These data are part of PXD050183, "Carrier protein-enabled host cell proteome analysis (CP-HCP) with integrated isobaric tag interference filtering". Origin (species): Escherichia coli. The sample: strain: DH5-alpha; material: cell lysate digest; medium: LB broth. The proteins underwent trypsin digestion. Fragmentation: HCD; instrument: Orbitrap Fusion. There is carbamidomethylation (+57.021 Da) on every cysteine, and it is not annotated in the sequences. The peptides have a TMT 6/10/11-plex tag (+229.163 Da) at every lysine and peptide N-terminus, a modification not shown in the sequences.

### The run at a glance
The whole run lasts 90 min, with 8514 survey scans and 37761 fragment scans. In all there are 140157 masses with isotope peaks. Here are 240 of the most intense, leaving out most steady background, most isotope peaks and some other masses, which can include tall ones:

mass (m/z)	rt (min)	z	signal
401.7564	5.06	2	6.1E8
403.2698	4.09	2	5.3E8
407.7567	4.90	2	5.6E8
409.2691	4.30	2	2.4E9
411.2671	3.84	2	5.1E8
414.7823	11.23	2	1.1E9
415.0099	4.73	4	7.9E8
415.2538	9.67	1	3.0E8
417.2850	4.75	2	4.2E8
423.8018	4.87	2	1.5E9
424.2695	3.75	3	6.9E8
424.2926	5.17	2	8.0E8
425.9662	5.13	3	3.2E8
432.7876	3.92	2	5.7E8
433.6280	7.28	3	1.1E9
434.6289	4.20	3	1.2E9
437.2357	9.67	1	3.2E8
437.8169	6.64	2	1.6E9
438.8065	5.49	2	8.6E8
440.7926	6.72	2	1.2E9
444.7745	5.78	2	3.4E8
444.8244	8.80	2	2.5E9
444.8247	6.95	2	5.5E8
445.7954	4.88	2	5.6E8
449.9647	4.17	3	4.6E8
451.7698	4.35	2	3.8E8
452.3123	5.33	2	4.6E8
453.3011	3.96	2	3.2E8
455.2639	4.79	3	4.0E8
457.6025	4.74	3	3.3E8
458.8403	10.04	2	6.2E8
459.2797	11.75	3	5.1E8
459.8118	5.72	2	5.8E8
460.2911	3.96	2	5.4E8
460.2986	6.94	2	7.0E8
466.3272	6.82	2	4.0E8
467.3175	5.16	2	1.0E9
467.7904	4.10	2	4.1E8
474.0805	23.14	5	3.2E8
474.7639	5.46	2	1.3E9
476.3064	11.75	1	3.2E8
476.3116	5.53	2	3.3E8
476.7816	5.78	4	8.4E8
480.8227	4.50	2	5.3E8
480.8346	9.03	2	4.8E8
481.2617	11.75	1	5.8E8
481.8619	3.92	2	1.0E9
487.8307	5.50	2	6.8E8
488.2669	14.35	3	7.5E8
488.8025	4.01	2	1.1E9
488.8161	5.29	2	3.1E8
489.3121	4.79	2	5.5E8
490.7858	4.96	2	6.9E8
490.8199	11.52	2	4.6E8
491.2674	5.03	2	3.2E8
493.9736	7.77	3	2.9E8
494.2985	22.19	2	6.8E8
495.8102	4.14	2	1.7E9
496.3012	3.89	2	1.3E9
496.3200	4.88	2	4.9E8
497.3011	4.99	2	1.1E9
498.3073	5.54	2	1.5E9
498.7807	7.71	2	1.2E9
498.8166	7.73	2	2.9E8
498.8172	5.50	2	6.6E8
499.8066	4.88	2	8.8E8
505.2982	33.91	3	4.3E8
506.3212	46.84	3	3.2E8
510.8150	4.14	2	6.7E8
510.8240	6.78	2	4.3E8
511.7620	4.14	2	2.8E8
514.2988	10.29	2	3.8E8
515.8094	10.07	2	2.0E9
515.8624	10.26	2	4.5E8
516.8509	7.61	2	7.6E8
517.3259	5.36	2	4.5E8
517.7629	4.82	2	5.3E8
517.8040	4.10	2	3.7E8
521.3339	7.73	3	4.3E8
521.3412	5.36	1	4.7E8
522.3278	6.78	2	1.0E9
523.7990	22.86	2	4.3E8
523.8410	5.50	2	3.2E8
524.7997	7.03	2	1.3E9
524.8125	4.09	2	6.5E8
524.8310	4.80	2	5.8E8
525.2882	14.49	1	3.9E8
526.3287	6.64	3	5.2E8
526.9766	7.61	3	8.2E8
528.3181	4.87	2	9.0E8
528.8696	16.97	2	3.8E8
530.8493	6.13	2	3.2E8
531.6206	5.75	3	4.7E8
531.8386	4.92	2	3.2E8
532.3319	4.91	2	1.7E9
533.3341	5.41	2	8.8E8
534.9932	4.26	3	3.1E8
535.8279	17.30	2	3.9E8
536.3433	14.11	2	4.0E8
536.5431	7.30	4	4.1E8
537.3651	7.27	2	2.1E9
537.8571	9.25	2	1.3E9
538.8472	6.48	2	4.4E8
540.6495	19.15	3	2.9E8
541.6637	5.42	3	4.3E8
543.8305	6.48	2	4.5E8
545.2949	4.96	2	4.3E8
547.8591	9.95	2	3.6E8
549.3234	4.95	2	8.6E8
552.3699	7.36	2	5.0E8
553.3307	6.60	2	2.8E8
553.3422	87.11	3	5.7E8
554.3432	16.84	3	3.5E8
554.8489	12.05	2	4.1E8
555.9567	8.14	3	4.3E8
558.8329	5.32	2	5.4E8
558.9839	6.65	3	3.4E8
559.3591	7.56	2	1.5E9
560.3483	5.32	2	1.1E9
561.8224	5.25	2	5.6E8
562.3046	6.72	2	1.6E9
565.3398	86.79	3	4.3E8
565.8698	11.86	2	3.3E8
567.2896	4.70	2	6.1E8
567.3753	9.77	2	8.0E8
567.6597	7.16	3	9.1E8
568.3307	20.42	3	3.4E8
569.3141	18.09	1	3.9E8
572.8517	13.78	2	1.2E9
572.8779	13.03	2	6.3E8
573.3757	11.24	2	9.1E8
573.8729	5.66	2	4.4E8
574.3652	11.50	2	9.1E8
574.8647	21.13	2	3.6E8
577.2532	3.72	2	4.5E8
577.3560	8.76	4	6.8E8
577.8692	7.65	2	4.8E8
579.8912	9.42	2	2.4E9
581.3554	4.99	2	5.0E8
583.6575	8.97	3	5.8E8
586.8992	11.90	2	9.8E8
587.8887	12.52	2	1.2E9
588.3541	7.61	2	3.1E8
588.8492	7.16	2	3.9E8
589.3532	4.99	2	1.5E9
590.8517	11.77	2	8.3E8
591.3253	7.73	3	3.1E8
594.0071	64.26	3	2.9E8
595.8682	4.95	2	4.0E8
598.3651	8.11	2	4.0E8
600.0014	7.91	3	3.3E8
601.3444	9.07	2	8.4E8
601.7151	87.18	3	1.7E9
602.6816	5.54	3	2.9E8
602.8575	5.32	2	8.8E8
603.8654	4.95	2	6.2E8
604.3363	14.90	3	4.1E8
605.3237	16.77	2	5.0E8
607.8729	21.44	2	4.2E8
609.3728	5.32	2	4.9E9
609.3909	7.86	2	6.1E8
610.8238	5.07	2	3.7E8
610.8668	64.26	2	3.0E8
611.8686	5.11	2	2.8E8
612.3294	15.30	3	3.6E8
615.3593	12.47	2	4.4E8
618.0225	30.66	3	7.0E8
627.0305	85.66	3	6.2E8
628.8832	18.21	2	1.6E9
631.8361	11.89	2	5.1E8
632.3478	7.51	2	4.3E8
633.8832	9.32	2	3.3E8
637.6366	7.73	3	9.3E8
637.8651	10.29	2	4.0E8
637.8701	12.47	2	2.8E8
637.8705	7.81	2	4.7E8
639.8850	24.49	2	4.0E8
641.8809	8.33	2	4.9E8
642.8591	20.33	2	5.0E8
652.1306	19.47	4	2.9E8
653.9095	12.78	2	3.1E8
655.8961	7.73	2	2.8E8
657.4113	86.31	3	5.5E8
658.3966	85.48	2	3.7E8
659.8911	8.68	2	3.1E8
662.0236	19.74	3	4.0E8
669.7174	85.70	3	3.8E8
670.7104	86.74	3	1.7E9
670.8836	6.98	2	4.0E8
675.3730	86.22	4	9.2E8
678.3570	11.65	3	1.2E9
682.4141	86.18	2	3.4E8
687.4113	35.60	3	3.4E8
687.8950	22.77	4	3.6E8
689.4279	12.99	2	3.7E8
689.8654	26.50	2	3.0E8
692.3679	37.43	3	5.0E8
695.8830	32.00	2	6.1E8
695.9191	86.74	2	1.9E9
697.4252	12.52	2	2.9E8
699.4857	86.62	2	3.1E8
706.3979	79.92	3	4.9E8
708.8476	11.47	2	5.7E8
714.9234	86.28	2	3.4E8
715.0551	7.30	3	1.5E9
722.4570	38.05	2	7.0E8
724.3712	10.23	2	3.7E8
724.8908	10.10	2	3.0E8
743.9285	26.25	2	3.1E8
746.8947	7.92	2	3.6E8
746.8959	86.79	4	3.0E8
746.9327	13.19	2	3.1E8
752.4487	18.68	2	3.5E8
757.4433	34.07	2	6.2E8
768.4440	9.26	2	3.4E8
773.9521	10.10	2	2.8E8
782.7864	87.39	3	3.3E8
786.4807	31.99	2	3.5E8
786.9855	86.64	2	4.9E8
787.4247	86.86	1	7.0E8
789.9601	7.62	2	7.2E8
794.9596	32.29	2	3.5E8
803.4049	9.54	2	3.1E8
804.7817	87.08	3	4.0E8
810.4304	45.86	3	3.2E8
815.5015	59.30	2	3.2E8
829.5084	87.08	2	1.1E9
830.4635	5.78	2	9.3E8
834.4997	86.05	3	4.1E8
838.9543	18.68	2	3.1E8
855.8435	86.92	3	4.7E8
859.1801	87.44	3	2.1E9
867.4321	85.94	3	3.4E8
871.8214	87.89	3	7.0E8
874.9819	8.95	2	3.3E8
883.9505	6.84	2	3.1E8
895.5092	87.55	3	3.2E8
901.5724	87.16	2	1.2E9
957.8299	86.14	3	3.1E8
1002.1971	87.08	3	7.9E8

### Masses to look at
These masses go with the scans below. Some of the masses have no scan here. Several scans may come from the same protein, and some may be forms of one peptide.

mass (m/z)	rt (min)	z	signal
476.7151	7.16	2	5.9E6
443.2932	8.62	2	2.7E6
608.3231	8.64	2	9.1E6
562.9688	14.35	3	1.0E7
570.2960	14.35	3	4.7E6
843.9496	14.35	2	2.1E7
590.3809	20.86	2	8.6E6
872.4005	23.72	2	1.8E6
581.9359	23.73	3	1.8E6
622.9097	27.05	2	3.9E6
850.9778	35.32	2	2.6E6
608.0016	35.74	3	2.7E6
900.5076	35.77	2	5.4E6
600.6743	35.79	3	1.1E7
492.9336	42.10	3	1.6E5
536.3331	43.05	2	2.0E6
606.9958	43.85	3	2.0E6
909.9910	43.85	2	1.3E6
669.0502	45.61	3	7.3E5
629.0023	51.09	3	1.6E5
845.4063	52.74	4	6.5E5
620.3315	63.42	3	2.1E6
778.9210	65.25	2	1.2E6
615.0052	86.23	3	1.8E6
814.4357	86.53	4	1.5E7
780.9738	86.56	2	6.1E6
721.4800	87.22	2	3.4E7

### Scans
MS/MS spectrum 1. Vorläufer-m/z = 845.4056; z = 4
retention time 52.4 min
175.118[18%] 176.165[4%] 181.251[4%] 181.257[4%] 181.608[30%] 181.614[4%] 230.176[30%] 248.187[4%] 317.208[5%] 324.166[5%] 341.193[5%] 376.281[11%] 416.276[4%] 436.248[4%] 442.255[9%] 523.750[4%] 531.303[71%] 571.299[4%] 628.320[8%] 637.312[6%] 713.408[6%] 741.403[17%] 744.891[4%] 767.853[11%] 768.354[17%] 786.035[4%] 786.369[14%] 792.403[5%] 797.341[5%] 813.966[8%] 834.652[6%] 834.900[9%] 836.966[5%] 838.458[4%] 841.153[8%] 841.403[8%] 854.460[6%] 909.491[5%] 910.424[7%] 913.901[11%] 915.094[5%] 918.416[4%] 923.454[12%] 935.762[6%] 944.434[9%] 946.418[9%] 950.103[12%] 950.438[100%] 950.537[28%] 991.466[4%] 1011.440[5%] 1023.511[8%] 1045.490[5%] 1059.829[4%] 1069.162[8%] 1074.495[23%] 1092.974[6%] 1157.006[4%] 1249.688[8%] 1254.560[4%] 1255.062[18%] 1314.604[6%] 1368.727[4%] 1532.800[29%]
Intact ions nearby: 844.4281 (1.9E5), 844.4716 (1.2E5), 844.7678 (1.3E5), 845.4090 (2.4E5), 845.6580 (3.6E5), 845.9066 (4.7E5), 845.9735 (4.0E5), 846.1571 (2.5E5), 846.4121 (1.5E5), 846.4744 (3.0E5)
Assigned peaks:
  175.118 y_1
  317.208 b_1
  341.193 internal PSR
  416.276 b_2
  436.248 b_6++
  531.303 b_3
  637.312 y_5
  767.853 y_13++
  768.354 y_13++ M+1
  792.403 b_13-H2O++
  797.341 y_6
  841.153 precursor-NH3++++
  841.403 precursor-NH3++++ M+1
  854.460 b_6-NH3
  910.424 y_7
  946.418 y_18++
  950.103 y_26+++
  950.537 b_7-H2O
  1023.511 y_8
  1254.560 y_23++
  1314.604 y_11-H2O
Candidate: SVDPSRPVQYEGGGADTTATDIICPMYAR with a sodium ion in place of a proton (+21.982 Da); the site is not settled, probability 0.40

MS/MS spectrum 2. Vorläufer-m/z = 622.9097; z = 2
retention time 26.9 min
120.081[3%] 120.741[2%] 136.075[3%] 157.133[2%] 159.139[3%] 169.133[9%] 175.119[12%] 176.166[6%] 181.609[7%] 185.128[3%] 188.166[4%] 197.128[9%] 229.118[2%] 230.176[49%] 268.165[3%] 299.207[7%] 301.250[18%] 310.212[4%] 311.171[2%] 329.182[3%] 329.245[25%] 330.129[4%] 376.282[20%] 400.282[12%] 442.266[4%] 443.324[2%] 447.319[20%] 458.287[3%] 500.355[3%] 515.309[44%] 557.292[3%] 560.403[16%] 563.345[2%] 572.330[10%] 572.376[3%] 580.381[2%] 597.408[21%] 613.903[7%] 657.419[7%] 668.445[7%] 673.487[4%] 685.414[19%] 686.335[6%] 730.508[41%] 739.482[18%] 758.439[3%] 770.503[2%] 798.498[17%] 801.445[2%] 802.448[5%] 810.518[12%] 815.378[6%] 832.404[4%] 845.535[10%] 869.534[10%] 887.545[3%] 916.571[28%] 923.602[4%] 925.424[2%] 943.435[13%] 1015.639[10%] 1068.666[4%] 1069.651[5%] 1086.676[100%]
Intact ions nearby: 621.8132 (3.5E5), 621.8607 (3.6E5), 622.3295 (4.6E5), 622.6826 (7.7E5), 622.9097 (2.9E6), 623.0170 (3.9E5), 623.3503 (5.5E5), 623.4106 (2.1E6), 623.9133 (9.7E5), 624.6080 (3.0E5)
Assigned peaks:
  157.133 internal LA-CO
  185.128 internal LA
  301.250 a_1
  329.245 b_1
  376.282 y_1
  400.282 b_2
  447.319 y_2
  515.309 b_3
  560.403 y_3
  572.330 b_4
  613.903 precursor-H2O++
  657.419 a_5
  673.487 y_4
  685.414 b_5
  730.508 y_5
  770.503 a_6
  798.498 b_6
  845.535 y_6
  869.534 b_7
  916.571 y_7
Candidate: VADGLLAK, probability 0.99

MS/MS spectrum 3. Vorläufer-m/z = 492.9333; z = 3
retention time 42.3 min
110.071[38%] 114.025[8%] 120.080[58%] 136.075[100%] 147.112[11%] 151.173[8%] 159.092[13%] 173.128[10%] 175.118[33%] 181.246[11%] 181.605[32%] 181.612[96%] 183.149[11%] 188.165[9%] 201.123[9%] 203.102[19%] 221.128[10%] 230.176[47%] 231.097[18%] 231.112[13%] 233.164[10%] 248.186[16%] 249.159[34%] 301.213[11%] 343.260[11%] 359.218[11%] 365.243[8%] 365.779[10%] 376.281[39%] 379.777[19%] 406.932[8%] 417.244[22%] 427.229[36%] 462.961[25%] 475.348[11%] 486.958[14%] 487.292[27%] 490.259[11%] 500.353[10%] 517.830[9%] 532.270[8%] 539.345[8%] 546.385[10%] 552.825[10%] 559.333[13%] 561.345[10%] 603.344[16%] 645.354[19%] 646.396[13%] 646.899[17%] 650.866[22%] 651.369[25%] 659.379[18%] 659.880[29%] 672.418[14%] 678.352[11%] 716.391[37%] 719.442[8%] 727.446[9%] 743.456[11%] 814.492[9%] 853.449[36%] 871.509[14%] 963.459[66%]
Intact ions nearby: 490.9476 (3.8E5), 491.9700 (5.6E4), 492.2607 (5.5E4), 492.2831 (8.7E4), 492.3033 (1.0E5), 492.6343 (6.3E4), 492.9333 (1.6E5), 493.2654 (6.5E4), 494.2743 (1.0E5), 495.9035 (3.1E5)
Assigned peaks: nothing assigned
Candidate: none found

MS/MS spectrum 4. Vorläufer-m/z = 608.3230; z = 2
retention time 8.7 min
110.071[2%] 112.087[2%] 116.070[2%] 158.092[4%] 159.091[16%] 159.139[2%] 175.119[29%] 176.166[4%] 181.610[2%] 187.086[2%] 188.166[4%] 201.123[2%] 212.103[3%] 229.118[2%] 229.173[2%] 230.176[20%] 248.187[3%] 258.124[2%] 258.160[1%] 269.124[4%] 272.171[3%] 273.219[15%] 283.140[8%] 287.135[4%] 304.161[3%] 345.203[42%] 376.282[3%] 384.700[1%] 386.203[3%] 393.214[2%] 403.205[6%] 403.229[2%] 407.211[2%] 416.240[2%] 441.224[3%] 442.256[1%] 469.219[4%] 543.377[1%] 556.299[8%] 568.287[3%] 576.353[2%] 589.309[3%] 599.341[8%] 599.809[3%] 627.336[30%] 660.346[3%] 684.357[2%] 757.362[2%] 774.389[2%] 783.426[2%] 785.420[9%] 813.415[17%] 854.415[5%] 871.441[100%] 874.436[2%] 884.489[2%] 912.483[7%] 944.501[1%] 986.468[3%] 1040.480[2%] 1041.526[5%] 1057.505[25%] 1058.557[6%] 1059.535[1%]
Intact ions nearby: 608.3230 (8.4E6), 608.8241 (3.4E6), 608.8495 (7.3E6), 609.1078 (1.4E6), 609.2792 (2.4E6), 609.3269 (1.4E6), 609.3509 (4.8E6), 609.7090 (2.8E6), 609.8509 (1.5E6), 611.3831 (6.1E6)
Assigned peaks:
  112.087 immonium R-NH3
  158.092 y_1-NH3
  159.091 immonium W
  175.119 y_1
  201.123 internal VE-CO
  212.103 internal PN
  229.118 internal VE
  258.124 internal AW
  283.140 internal PNA
  287.135 y_2-NH3
  304.161 y_2
  345.203 b_1
  386.203 y_3-NH3
  403.229 y_3
  442.256 b_2
  469.219 internal PNAW
  556.299 b_3
  568.287 internal PNAWV
  589.309 y_4
  599.341 a_4
  599.809 precursor-NH3++
  627.336 b_4
  660.346 y_5
  757.362 y_6-NH3
  774.389 y_6
  785.420 a_5
  813.415 b_5
  854.415 y_7-NH3
  871.441 y_7
  884.489 a_6
  912.483 b_6
  1041.526 b_7
Candidate: DPNAWVER, probability 0.99

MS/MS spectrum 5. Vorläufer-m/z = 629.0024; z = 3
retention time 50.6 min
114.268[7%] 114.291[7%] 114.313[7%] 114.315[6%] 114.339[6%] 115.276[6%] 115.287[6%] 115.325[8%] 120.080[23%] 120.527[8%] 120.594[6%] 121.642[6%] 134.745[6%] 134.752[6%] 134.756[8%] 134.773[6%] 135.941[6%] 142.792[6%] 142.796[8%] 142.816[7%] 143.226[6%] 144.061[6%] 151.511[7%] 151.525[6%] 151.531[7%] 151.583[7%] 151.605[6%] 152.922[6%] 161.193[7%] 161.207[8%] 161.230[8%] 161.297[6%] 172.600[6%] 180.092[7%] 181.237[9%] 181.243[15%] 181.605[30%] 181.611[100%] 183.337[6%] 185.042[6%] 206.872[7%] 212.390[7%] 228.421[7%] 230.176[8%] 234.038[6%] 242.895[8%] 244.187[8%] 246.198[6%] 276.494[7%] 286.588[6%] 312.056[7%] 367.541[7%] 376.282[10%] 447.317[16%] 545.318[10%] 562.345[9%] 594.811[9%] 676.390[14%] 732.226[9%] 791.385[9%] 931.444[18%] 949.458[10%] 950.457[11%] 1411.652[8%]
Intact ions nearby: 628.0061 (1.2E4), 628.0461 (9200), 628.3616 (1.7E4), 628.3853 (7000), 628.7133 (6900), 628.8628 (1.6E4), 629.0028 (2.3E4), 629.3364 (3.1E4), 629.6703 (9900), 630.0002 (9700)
Assigned peaks:
  120.080 immonium F
  376.282 y_1
  447.317 y_2
  545.318 b_3
  562.345 y_3
  676.390 y_4
  791.385 b_5
  931.444 b_7-H2O
  949.458 b_7
  950.457 b_7 M+1
Candidate: VTDMDGTFLNDAK, probability 0.99

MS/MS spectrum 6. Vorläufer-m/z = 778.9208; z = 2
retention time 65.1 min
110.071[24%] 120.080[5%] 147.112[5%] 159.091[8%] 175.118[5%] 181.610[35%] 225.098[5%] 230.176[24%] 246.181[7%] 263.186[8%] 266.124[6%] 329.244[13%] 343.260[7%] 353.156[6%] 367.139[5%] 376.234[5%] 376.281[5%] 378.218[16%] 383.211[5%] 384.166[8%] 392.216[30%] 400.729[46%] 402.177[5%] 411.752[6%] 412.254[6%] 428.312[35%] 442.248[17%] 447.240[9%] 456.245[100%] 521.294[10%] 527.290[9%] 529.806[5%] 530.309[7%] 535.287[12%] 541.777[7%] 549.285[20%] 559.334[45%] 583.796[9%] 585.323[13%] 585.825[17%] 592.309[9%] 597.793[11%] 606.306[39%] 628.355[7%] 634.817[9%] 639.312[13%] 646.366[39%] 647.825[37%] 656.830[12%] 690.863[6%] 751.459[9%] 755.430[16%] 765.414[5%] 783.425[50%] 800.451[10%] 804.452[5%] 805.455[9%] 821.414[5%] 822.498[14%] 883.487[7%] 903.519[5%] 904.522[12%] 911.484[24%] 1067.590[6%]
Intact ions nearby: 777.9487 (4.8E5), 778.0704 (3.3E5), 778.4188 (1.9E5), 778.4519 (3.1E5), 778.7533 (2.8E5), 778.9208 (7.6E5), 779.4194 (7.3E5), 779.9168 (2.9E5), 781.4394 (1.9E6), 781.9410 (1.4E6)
Assigned peaks:
  110.071 immonium H
  159.091 immonium W
  225.098 internal SH
  266.124 internal HQ
  343.260 b_1
  353.156 internal SHQ
  383.211 b_5-H2O++
  384.166 internal WNT-H2O
  392.216 b_5++
  402.177 internal WNT
  447.240 b_6-H2O++
  456.245 b_6++
  549.285 b_7++
  559.334 b_3
  597.793 b_8-NH3++
  606.306 b_8++
  628.355 b_4-H2O
  646.366 b_4
  647.825 b_9-H2O++
  656.830 b_9++
  755.430 a_5
  765.414 b_5-H2O
  783.425 b_5
  883.487 a_6
  911.484 b_6
Candidate: ITDSHQWNTLL, probability 0.95

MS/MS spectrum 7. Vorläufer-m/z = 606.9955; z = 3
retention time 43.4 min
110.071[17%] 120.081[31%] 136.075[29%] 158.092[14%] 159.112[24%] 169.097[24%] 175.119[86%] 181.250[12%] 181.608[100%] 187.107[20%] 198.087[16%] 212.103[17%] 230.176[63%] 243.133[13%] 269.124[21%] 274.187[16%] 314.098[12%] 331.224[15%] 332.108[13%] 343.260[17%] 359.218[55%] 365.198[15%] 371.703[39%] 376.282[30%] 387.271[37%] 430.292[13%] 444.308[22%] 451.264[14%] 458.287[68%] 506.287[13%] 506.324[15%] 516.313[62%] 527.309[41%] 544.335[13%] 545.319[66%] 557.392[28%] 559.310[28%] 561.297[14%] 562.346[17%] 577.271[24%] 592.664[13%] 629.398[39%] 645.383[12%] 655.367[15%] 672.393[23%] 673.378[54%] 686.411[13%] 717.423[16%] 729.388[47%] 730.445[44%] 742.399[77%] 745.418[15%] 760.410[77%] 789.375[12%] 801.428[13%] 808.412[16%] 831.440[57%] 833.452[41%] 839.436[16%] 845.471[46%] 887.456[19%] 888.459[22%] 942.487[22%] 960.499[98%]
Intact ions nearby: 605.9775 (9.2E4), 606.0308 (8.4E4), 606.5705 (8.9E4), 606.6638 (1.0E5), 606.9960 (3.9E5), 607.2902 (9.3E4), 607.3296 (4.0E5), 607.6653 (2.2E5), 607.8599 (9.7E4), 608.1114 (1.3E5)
Assigned peaks:
  158.092 y_1-NH3
  159.112 internal VS-CO
  169.097 internal VS-H2O
  175.119 y_1
  187.107 internal VS
  243.133 internal IE
  274.187 y_2
  314.098 internal DDT-H2O
  332.108 internal DDT
  387.271 y_3
  516.313 y_4
  629.398 y_5
  655.367 b_4-H2O
  673.378 b_4
  730.445 y_6
  742.399 b_5-H2O
  760.410 b_5
  845.471 y_7
  942.487 y_8-H2O
  960.499 y_8
Candidate: EVSQSVDDTIELVR, probability 0.99

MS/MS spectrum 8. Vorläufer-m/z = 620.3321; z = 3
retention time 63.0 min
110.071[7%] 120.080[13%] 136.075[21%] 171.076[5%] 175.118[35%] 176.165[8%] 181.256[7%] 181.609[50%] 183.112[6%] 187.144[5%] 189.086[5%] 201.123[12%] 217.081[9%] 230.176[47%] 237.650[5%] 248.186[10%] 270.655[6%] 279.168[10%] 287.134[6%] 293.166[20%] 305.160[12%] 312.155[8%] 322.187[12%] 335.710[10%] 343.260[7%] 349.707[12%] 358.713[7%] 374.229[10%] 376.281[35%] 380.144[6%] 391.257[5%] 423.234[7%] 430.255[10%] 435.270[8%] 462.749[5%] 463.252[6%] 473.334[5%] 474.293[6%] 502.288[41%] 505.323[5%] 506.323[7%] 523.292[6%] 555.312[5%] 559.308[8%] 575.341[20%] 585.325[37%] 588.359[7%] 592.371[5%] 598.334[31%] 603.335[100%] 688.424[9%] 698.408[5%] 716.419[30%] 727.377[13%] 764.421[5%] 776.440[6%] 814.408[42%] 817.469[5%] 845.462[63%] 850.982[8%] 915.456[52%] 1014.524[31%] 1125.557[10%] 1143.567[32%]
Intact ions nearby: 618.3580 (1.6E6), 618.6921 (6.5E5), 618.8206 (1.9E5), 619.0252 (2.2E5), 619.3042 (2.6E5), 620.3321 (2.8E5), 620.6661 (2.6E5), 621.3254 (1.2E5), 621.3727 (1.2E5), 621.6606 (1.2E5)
Assigned peaks:
  120.080 immonium F
  136.075 immonium Y
  171.076 internal TS-H2O
  175.118 y_1
  183.112 internal VT-H2O
  189.086 internal TS
  201.123 internal VT
  217.081 internal SE
  287.134 internal GQT
  305.160 y_2-NH3
  322.187 y_2
  380.144 internal SEY
  435.270 y_3
  585.325 b_4-H2O
  598.334 y_4
  603.335 b_4
  698.408 b_5-H2O
  716.419 b_5
  727.377 y_5
  814.408 y_6
  845.462 b_6
  915.456 y_7
  1014.524 y_8
  1125.557 y_9-H2O
  1143.567 y_9
Candidate: SGQTIEVTSEYLFR, probability 0.99

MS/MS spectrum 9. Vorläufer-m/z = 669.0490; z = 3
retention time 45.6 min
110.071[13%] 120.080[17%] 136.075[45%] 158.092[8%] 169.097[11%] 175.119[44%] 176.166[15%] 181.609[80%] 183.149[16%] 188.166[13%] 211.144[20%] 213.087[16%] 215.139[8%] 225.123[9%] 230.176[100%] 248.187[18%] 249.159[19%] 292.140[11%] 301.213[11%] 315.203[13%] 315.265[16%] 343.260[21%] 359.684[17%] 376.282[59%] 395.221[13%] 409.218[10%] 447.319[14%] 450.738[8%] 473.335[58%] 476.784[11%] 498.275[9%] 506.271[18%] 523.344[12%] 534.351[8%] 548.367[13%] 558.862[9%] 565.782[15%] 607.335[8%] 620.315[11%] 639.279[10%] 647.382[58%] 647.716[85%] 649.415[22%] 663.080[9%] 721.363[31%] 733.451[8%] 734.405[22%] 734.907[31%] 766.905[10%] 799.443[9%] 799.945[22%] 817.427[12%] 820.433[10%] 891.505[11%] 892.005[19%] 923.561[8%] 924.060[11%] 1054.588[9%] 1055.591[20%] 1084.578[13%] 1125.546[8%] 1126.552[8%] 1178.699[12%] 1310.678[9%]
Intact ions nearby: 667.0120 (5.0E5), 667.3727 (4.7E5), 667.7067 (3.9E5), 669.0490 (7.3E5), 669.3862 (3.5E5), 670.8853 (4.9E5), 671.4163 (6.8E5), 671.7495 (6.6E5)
Assigned peaks:
  110.071 immonium H
  136.075 immonium Y
  359.684 b_4++
  376.282 y_1
  409.218 b_5++
  447.319 y_2
  450.738 b_6-H2O++
  498.275 b_2
  548.367 y_3
  565.782 b_8++
  649.415 y_4
  817.427 b_5
Candidate: MHYGVTPDLLTTAK, probability 0.99

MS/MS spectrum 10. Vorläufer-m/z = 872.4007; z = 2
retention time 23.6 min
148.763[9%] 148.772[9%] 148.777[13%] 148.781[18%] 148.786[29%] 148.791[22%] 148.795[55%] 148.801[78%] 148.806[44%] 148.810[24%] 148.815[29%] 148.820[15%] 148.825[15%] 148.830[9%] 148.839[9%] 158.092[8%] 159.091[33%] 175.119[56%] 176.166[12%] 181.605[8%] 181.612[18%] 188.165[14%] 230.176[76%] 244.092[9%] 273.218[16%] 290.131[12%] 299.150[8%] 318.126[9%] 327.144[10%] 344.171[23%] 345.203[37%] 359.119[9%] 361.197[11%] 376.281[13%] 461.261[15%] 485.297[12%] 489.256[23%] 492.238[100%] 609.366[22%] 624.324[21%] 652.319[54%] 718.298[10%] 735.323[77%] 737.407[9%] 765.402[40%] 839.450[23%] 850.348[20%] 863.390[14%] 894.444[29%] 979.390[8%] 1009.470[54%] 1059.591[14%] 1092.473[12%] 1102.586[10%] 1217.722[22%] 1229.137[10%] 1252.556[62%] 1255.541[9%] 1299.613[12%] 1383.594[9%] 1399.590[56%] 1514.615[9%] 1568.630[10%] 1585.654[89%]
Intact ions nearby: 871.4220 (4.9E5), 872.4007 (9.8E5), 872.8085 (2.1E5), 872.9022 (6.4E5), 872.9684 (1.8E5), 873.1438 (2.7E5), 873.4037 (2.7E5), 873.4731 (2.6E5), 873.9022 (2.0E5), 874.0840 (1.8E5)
Assigned peaks:
  158.092 y_1-NH3
  159.091 immonium W
  175.119 y_1
  244.092 internal DQ
  290.131 internal MW-CO
  318.126 internal MW
  344.171 y_2-NH3
  345.203 b_1
  359.119 internal DQD
  361.197 y_2
  461.261 a_3
  489.256 b_3
  492.238 y_3
  624.324 a_4
  652.319 b_4
  718.298 y_5-NH3
  735.323 y_5
  737.407 a_5
  765.402 b_5
  850.348 y_6
  863.390 precursor-H2O++
  894.444 b_6
  979.390 y_7
  1009.470 b_7
  1092.473 y_8
  1252.556 b_9
  1255.541 y_9
  1383.594 b_10
  1399.590 y_11
Candidate: DGSYLEDQDMWR, probability 0.99

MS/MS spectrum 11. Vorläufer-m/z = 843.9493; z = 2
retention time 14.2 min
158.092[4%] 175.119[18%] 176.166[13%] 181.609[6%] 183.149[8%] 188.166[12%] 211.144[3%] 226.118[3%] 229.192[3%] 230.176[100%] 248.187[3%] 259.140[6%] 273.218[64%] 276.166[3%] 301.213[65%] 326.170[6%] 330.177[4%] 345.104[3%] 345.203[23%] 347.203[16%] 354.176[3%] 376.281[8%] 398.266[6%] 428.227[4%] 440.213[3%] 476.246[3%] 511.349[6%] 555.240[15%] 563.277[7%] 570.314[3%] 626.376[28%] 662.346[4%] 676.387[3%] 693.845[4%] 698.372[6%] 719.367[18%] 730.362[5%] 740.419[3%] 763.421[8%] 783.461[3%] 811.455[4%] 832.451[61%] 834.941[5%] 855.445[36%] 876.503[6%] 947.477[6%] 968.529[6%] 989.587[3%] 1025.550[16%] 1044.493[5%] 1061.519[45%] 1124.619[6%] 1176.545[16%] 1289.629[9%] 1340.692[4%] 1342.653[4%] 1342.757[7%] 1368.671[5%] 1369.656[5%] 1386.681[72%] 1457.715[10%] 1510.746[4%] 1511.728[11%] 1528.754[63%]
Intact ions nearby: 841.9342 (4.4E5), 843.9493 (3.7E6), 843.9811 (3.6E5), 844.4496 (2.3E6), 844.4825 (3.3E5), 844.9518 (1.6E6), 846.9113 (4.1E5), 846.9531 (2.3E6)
Assigned peaks:
  158.092 y_1-NH3
  175.119 y_1
  183.149 internal PL-CO
  211.144 internal PL
  259.140 y_2-NH3
  276.166 y_2
  326.170 internal PLD
  330.177 y_3-NH3
  345.104 internal DND
  347.203 y_3
  440.213 internal PLDN
  476.246 y_4
  555.240 internal PLDND
  563.277 y_5
  626.376 b_4
  662.346 y_6
  693.845 y_13++
  719.367 y_7
  740.419 b_5
  832.451 y_8
  834.941 precursor-H2O++
  855.445 b_6
  947.477 y_9
  968.529 b_7
  1025.550 b_8
  1044.493 y_10-NH3
  1061.519 y_10
  1124.619 b_9
  1176.545 y_11
  1289.629 y_12
  1340.692 b_11
  1368.671 y_13-H2O
  1369.656 y_13-NH3
  1386.681 y_13
Candidate: APLDNDIGVSEATR, probability 0.99

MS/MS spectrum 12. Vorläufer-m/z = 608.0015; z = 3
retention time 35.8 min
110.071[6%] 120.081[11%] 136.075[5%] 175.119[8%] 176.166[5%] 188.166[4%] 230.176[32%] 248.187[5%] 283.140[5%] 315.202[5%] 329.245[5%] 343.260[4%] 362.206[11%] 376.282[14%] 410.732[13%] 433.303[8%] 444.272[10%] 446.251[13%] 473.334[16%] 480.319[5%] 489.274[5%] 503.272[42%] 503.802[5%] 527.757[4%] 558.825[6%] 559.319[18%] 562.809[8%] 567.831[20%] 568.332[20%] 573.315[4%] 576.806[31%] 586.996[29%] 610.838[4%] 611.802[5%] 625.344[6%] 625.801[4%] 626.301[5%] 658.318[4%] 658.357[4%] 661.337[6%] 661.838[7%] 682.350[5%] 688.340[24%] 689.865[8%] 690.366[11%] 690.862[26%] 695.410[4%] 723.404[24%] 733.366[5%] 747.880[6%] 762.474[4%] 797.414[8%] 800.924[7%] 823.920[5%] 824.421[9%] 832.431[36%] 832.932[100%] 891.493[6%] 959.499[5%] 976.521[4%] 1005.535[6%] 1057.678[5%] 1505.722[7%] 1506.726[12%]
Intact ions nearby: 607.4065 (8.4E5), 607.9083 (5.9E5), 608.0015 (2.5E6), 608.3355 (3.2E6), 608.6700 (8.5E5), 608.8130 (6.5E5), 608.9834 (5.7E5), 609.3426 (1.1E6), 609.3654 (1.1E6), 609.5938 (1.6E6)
Assigned peaks: nothing assigned
Candidate: no peptide assigned

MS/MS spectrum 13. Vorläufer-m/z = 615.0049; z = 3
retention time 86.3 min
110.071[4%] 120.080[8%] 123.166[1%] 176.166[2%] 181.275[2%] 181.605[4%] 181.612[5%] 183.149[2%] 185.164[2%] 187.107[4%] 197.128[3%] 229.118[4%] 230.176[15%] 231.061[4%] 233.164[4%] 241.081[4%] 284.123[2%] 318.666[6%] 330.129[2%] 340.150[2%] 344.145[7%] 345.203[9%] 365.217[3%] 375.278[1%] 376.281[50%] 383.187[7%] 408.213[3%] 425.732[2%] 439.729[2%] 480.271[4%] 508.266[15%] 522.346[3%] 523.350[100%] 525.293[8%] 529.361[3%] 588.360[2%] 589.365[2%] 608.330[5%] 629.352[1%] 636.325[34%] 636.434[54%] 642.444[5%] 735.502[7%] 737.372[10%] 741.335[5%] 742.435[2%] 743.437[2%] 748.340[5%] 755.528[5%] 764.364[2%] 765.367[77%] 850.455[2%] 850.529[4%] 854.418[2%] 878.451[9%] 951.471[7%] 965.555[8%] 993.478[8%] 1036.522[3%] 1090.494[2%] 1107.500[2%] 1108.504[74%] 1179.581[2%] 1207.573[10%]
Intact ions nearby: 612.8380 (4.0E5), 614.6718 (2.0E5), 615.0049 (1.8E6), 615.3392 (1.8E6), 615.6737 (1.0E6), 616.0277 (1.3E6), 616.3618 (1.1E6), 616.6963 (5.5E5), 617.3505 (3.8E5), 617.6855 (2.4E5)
Assigned peaks:
  120.080 immonium F
  229.118 internal ID
  231.061 internal DD
  330.129 internal DDV
  344.145 internal IDD
  345.203 b_1
  376.281 y_1
  480.271 a_2
  508.266 b_2
  523.350 y_2
  608.330 a_3
  636.325 b_3
  636.434 y_3
  735.502 y_4
  737.372 a_4
  748.340 b_4-NH3
  765.367 b_4
  850.455 a_5
  850.529 y_5
  878.451 b_5
  965.555 y_6
  993.478 b_6
  1090.494 b_7-H2O
  1108.504 b_7
  1179.581 a_8
  1207.573 b_8
Candidate: DYQEIDDVLFK, probability 0.99

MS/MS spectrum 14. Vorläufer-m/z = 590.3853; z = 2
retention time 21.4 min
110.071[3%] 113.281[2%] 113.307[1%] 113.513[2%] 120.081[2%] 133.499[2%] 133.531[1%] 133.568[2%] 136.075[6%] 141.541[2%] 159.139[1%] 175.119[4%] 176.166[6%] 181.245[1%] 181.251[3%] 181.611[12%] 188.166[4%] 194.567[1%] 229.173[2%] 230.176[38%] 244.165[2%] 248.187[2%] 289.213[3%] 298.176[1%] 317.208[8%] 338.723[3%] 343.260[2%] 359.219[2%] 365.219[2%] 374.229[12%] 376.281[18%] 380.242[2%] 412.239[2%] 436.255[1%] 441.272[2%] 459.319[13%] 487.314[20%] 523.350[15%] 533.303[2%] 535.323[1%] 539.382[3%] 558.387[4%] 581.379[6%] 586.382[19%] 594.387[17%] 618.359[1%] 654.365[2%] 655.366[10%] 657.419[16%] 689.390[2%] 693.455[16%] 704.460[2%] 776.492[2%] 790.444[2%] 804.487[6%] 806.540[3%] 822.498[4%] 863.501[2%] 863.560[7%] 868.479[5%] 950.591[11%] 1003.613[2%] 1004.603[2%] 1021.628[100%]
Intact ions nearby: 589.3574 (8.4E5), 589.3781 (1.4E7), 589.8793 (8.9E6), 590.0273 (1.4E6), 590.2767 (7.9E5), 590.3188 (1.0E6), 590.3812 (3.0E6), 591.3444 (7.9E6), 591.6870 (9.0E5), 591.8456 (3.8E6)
Assigned peaks:
  120.081 immonium F
  289.213 a_1
  317.208 b_1
  338.723 y_4-NH3++
  374.229 b_2
  376.281 y_1
  459.319 a_3
  487.314 b_3
  523.350 y_2
  558.387 a_4
  581.379 precursor-H2O++
  586.382 b_4
  594.387 y_3
  657.419 b_5
  693.455 y_4
  776.492 a_6
  804.487 b_6
  806.540 y_5
  863.560 y_6
Candidate: SGIVAFK, probability 0.99

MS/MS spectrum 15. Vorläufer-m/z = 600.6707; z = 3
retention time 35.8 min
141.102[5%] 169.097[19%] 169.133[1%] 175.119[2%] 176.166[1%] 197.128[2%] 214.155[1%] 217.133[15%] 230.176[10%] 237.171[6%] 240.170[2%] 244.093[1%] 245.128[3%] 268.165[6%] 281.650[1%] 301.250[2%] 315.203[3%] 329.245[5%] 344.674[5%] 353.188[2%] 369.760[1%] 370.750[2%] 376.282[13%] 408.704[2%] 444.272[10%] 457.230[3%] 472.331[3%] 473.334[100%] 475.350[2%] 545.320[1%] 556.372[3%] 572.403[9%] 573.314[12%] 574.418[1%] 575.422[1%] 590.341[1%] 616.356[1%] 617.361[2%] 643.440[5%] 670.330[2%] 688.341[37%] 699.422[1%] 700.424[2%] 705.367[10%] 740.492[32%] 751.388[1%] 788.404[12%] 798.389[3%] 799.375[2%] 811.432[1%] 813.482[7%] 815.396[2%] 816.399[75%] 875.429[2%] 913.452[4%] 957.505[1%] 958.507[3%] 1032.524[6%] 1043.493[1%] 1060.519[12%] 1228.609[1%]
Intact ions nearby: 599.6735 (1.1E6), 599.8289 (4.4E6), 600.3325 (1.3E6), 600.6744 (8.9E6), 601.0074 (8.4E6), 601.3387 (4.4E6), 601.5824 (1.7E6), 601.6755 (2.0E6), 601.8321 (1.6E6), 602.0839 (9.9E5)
Assigned peaks:
  141.102 internal PA-CO
  169.097 internal PA
  169.133 internal VP-CO
  197.128 internal VP
  217.133 internal PF-CO
  237.171 y_2++
  244.093 internal DQ
  245.128 internal PF
  301.250 a_1
  329.245 b_1
  370.750 y_5++
  376.282 y_1
  444.272 b_2
  473.334 y_2
  545.320 a_3
  572.403 y_3
  573.314 b_3
  643.440 y_4
  670.330 b_4-H2O
  688.341 b_4
  740.492 y_5
  788.404 a_5
  798.389 b_5-H2O
  799.375 b_5-NH3
  816.399 b_5
  913.452 b_6
  1032.524 a_7
  1043.493 b_7-NH3
  1060.519 b_7
  1228.609 b_9
Candidate: VDEDQPFPAVPK, probability 0.99

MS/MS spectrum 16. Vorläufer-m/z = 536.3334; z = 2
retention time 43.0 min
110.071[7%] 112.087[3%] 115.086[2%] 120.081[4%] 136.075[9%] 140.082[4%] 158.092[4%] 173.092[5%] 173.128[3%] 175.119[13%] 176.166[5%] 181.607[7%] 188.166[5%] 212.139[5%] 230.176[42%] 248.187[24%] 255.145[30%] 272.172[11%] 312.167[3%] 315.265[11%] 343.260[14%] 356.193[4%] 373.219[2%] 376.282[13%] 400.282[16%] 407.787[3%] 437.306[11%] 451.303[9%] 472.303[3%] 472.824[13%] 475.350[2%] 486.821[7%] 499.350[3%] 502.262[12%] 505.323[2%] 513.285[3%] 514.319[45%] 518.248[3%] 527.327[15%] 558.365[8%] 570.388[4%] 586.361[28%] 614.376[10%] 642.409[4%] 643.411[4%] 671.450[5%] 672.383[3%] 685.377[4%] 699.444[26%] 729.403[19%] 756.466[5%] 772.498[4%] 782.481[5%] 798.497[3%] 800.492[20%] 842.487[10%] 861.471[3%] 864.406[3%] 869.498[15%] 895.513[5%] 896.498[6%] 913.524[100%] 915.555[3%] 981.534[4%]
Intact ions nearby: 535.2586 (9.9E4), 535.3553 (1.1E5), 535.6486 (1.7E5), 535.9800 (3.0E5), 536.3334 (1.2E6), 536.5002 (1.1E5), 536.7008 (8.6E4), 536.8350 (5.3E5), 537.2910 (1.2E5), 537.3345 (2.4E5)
Assigned peaks:
  112.087 immonium R-NH3
  158.092 y_1-NH3
  175.119 y_1
  255.145 y_2-NH3
  272.172 y_2
  315.265 a_1
  343.260 b_1
  356.193 y_3-NH3
  373.219 y_3
  400.282 b_2
  527.327 precursor-H2O++
  558.365 a_3
  586.361 b_3
  671.450 a_4
  672.383 y_5
  699.444 b_4
  729.403 y_6
  772.498 a_5
  782.481 b_5-H2O
  800.492 b_5
Candidate: LGWLTPR, probability 0.99

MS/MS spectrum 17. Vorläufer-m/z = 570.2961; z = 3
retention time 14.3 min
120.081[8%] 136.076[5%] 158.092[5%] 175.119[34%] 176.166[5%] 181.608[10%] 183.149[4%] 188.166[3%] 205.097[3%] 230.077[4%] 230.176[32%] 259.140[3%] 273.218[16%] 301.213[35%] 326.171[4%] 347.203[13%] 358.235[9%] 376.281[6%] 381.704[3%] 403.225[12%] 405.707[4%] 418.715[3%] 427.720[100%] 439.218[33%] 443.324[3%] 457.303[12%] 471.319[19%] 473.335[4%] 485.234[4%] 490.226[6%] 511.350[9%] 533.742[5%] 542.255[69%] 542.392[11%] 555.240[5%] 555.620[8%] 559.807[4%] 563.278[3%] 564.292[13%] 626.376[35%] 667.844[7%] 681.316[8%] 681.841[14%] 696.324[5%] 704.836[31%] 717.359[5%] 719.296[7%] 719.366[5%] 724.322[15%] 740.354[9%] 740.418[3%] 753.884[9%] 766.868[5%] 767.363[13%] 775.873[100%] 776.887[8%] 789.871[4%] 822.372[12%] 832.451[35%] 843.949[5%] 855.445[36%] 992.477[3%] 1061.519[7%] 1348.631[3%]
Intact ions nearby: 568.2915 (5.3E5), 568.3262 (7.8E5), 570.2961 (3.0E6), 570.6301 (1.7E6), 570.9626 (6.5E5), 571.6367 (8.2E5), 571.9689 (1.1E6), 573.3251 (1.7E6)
Relative to scan 11, the neutral mass is about 21.98 Da heavier. Shared peaks include scan 11's b_4, b_5, y_1, y_3, y_5, y_7 and y_8. Shifted by that mass, divided by the ion's charge: scan 11's y_13++ to 704.836.
Assigned peaks:
  158.092 y_1-NH3
  175.119 y_1
  259.140 y_2-NH3
  326.171 internal PLD
  347.203 y_3
  485.234 y_9++
  533.742 y_10-NH3++
  542.255 y_10++
  563.278 y_5
  564.292 precursor-H2O+++
  626.376 b_4
  696.324 y_13-NH3++
  704.836 y_13++
  719.366 y_7
  740.418 b_5
  832.451 y_8
Candidate: APLDNDIGVSEATR with a sodium ion in place of a proton (+21.982 Da); the site is not settled, probability 0.90

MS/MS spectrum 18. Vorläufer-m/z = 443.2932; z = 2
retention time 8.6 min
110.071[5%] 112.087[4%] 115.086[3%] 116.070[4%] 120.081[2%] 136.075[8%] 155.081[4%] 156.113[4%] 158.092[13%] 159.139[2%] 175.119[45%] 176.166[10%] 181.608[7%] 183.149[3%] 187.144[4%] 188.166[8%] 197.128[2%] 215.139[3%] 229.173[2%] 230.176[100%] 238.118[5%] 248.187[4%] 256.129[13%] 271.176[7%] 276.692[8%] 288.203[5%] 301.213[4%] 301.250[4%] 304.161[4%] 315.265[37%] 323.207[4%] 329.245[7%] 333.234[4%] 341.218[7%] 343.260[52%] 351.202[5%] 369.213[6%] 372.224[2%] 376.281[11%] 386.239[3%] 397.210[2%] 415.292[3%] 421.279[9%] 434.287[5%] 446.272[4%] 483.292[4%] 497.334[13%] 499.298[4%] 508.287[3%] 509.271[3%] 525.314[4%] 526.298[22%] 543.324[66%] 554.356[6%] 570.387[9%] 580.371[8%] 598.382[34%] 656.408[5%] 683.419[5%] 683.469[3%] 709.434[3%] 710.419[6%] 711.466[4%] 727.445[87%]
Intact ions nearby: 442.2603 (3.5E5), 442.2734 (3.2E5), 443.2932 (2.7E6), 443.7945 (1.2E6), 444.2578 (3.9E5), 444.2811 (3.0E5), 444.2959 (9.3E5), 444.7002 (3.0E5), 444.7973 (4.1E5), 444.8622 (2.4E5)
Assigned peaks: nothing assigned
Candidate: none found

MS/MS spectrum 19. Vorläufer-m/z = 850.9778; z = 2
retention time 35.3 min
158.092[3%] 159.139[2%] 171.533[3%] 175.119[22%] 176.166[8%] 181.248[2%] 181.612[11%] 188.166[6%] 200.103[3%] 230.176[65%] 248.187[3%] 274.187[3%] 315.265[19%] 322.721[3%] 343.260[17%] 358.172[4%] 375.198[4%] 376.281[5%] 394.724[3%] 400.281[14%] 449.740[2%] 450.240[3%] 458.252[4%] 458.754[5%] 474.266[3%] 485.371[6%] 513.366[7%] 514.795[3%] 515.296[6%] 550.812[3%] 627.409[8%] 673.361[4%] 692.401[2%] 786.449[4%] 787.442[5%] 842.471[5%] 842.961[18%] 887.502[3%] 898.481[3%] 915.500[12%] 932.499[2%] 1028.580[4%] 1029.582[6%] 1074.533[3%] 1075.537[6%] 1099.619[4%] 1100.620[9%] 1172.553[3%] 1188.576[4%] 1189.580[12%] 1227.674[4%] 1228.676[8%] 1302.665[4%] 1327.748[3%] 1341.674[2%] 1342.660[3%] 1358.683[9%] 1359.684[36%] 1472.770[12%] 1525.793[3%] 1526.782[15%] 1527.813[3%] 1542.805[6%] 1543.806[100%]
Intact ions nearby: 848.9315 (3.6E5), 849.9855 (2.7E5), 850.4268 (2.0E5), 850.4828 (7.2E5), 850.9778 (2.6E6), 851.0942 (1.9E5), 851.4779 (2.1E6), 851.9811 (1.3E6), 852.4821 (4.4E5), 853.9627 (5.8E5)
Assigned peaks:
  158.092 y_1-NH3
  175.119 y_1
  315.265 a_1
  343.260 b_1
  358.172 y_3-NH3
  375.198 y_3
  400.281 b_2
  474.266 y_4
  485.371 a_3
  513.366 b_3
  627.409 b_4
  673.361 y_6
  786.449 y_7
  787.442 b_5
  842.471 precursor-NH3++
  887.502 a_6
  898.481 b_6-NH3
  915.500 b_6
  1028.580 b_7
  1029.582 b_7 M+1
  1074.533 y_9
  1099.619 b_8
  1188.576 y_10
  1227.674 b_9
  1341.674 y_12-NH3
  1358.683 y_12
Candidate: IGLNCQLAQVAER, probability 0.99

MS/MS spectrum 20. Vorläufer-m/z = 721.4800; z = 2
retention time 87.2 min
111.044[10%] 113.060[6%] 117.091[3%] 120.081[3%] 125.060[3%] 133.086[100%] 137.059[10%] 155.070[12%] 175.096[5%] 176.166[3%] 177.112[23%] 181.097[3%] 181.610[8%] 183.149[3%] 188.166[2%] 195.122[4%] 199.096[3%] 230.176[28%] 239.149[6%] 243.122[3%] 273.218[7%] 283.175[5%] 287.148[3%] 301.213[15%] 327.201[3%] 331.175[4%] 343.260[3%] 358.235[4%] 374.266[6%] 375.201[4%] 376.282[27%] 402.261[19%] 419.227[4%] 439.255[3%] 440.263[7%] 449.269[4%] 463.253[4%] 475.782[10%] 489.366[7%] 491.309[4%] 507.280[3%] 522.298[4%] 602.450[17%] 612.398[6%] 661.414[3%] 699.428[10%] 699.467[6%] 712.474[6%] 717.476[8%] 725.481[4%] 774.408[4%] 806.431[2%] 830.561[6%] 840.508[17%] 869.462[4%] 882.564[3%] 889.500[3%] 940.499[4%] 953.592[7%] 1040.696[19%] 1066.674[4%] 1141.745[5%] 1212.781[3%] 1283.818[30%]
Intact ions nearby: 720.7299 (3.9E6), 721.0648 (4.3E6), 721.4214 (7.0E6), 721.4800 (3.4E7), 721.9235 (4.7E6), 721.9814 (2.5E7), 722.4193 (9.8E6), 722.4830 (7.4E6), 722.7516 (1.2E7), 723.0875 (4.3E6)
Assigned peaks:
  273.218 a_1
  301.213 b_1
  374.266 a_2
  376.282 y_1
  402.261 b_2
  439.255 internal PLLD
  489.366 y_2
  602.450 y_3
  612.398 b_4
  699.467 y_4-H2O
  712.474 precursor-H2O++
  717.476 y_4
  725.481 b_5
  830.561 y_5
  840.508 b_6
  953.592 b_7
  1040.696 y_7
  1066.674 b_8
  1141.745 y_8
Candidate: ATPLLDLIK, probability 0.99

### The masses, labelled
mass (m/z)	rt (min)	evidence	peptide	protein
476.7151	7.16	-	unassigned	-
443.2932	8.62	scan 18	unassigned	-
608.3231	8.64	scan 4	DPNAWVER	lacZ
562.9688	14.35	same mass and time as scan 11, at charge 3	APLDNDIGVSEATR	lacZ
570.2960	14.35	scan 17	APLDNDIGVSEATR + a sodium ion in place of a proton (+21.982 Da) (site open)	lacZ
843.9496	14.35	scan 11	APLDNDIGVSEATR	lacZ
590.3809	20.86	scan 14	SGIVAFK	astC
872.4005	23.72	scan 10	DGSYLEDQDMWR	lacZ
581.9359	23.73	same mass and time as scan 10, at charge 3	DGSYLEDQDMWR	lacZ
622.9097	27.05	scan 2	VADGLLAK	appA
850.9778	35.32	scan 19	IGLNCQLAQVAER	lacZ
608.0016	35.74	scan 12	unassigned	-
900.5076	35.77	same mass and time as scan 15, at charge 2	VDEDQPFPAVPK	lacZ
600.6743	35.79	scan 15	VDEDQPFPAVPK	lacZ
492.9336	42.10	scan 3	unassigned	-
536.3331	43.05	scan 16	LGWLTPR	appA
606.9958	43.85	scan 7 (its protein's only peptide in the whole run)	EVSQSVDDTIELVR	frmR (rests on one peptide)
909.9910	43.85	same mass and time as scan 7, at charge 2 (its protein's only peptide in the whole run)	EVSQSVDDTIELVR	frmR (rests on one peptide)
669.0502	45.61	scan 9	MHYGVTPDLLTTAK	astC
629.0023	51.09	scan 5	VTDMDGTFLNDAK	ybiV
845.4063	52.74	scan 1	SVDPSRPVQYEGGGADTTATDIICPMYAR, carrying a sodium ion in place of a proton (+21.982 Da) at an undetermined site (only a guess)	lacZ, if the peptide is right
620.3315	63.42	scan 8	SGQTIEVTSEYLFR	lacZ
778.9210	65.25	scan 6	ITDSHQWNTLL	appA
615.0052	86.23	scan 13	DYQEIDDVLFK	ybiV
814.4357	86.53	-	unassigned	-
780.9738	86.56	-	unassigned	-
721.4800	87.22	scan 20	ATPLLDLIK	appA

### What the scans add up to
- Scans 2, 6, 16 and 20: 4 peptides of Phytase AppA (appA, P07102). These scans cover residues 66-72, 89-96, 259-269 and 290-298 of its 432 residues.
- Scans 4, 8, 10, 11, 15, 17 and 19: 6 peptides of Beta-galactosidase (lacZ, P00722). These scans cover residues 194-205, 507-518, 633-646, 788-801, 803-810 and 883-895 of its 1024 residues. Scan 1 may belong here too.
- Scans 5 and 13: 2 peptides of Sugar phosphatase YbiV (ybiV, P75792). These scans cover residues 7-19 and 138-148 of its 271 residues.
- Scans 9 and 14: 2 peptides of Succinylornithine transaminase (astC, Q8X598). These scans cover residues 129-135 and 239-252 of its 406 residues.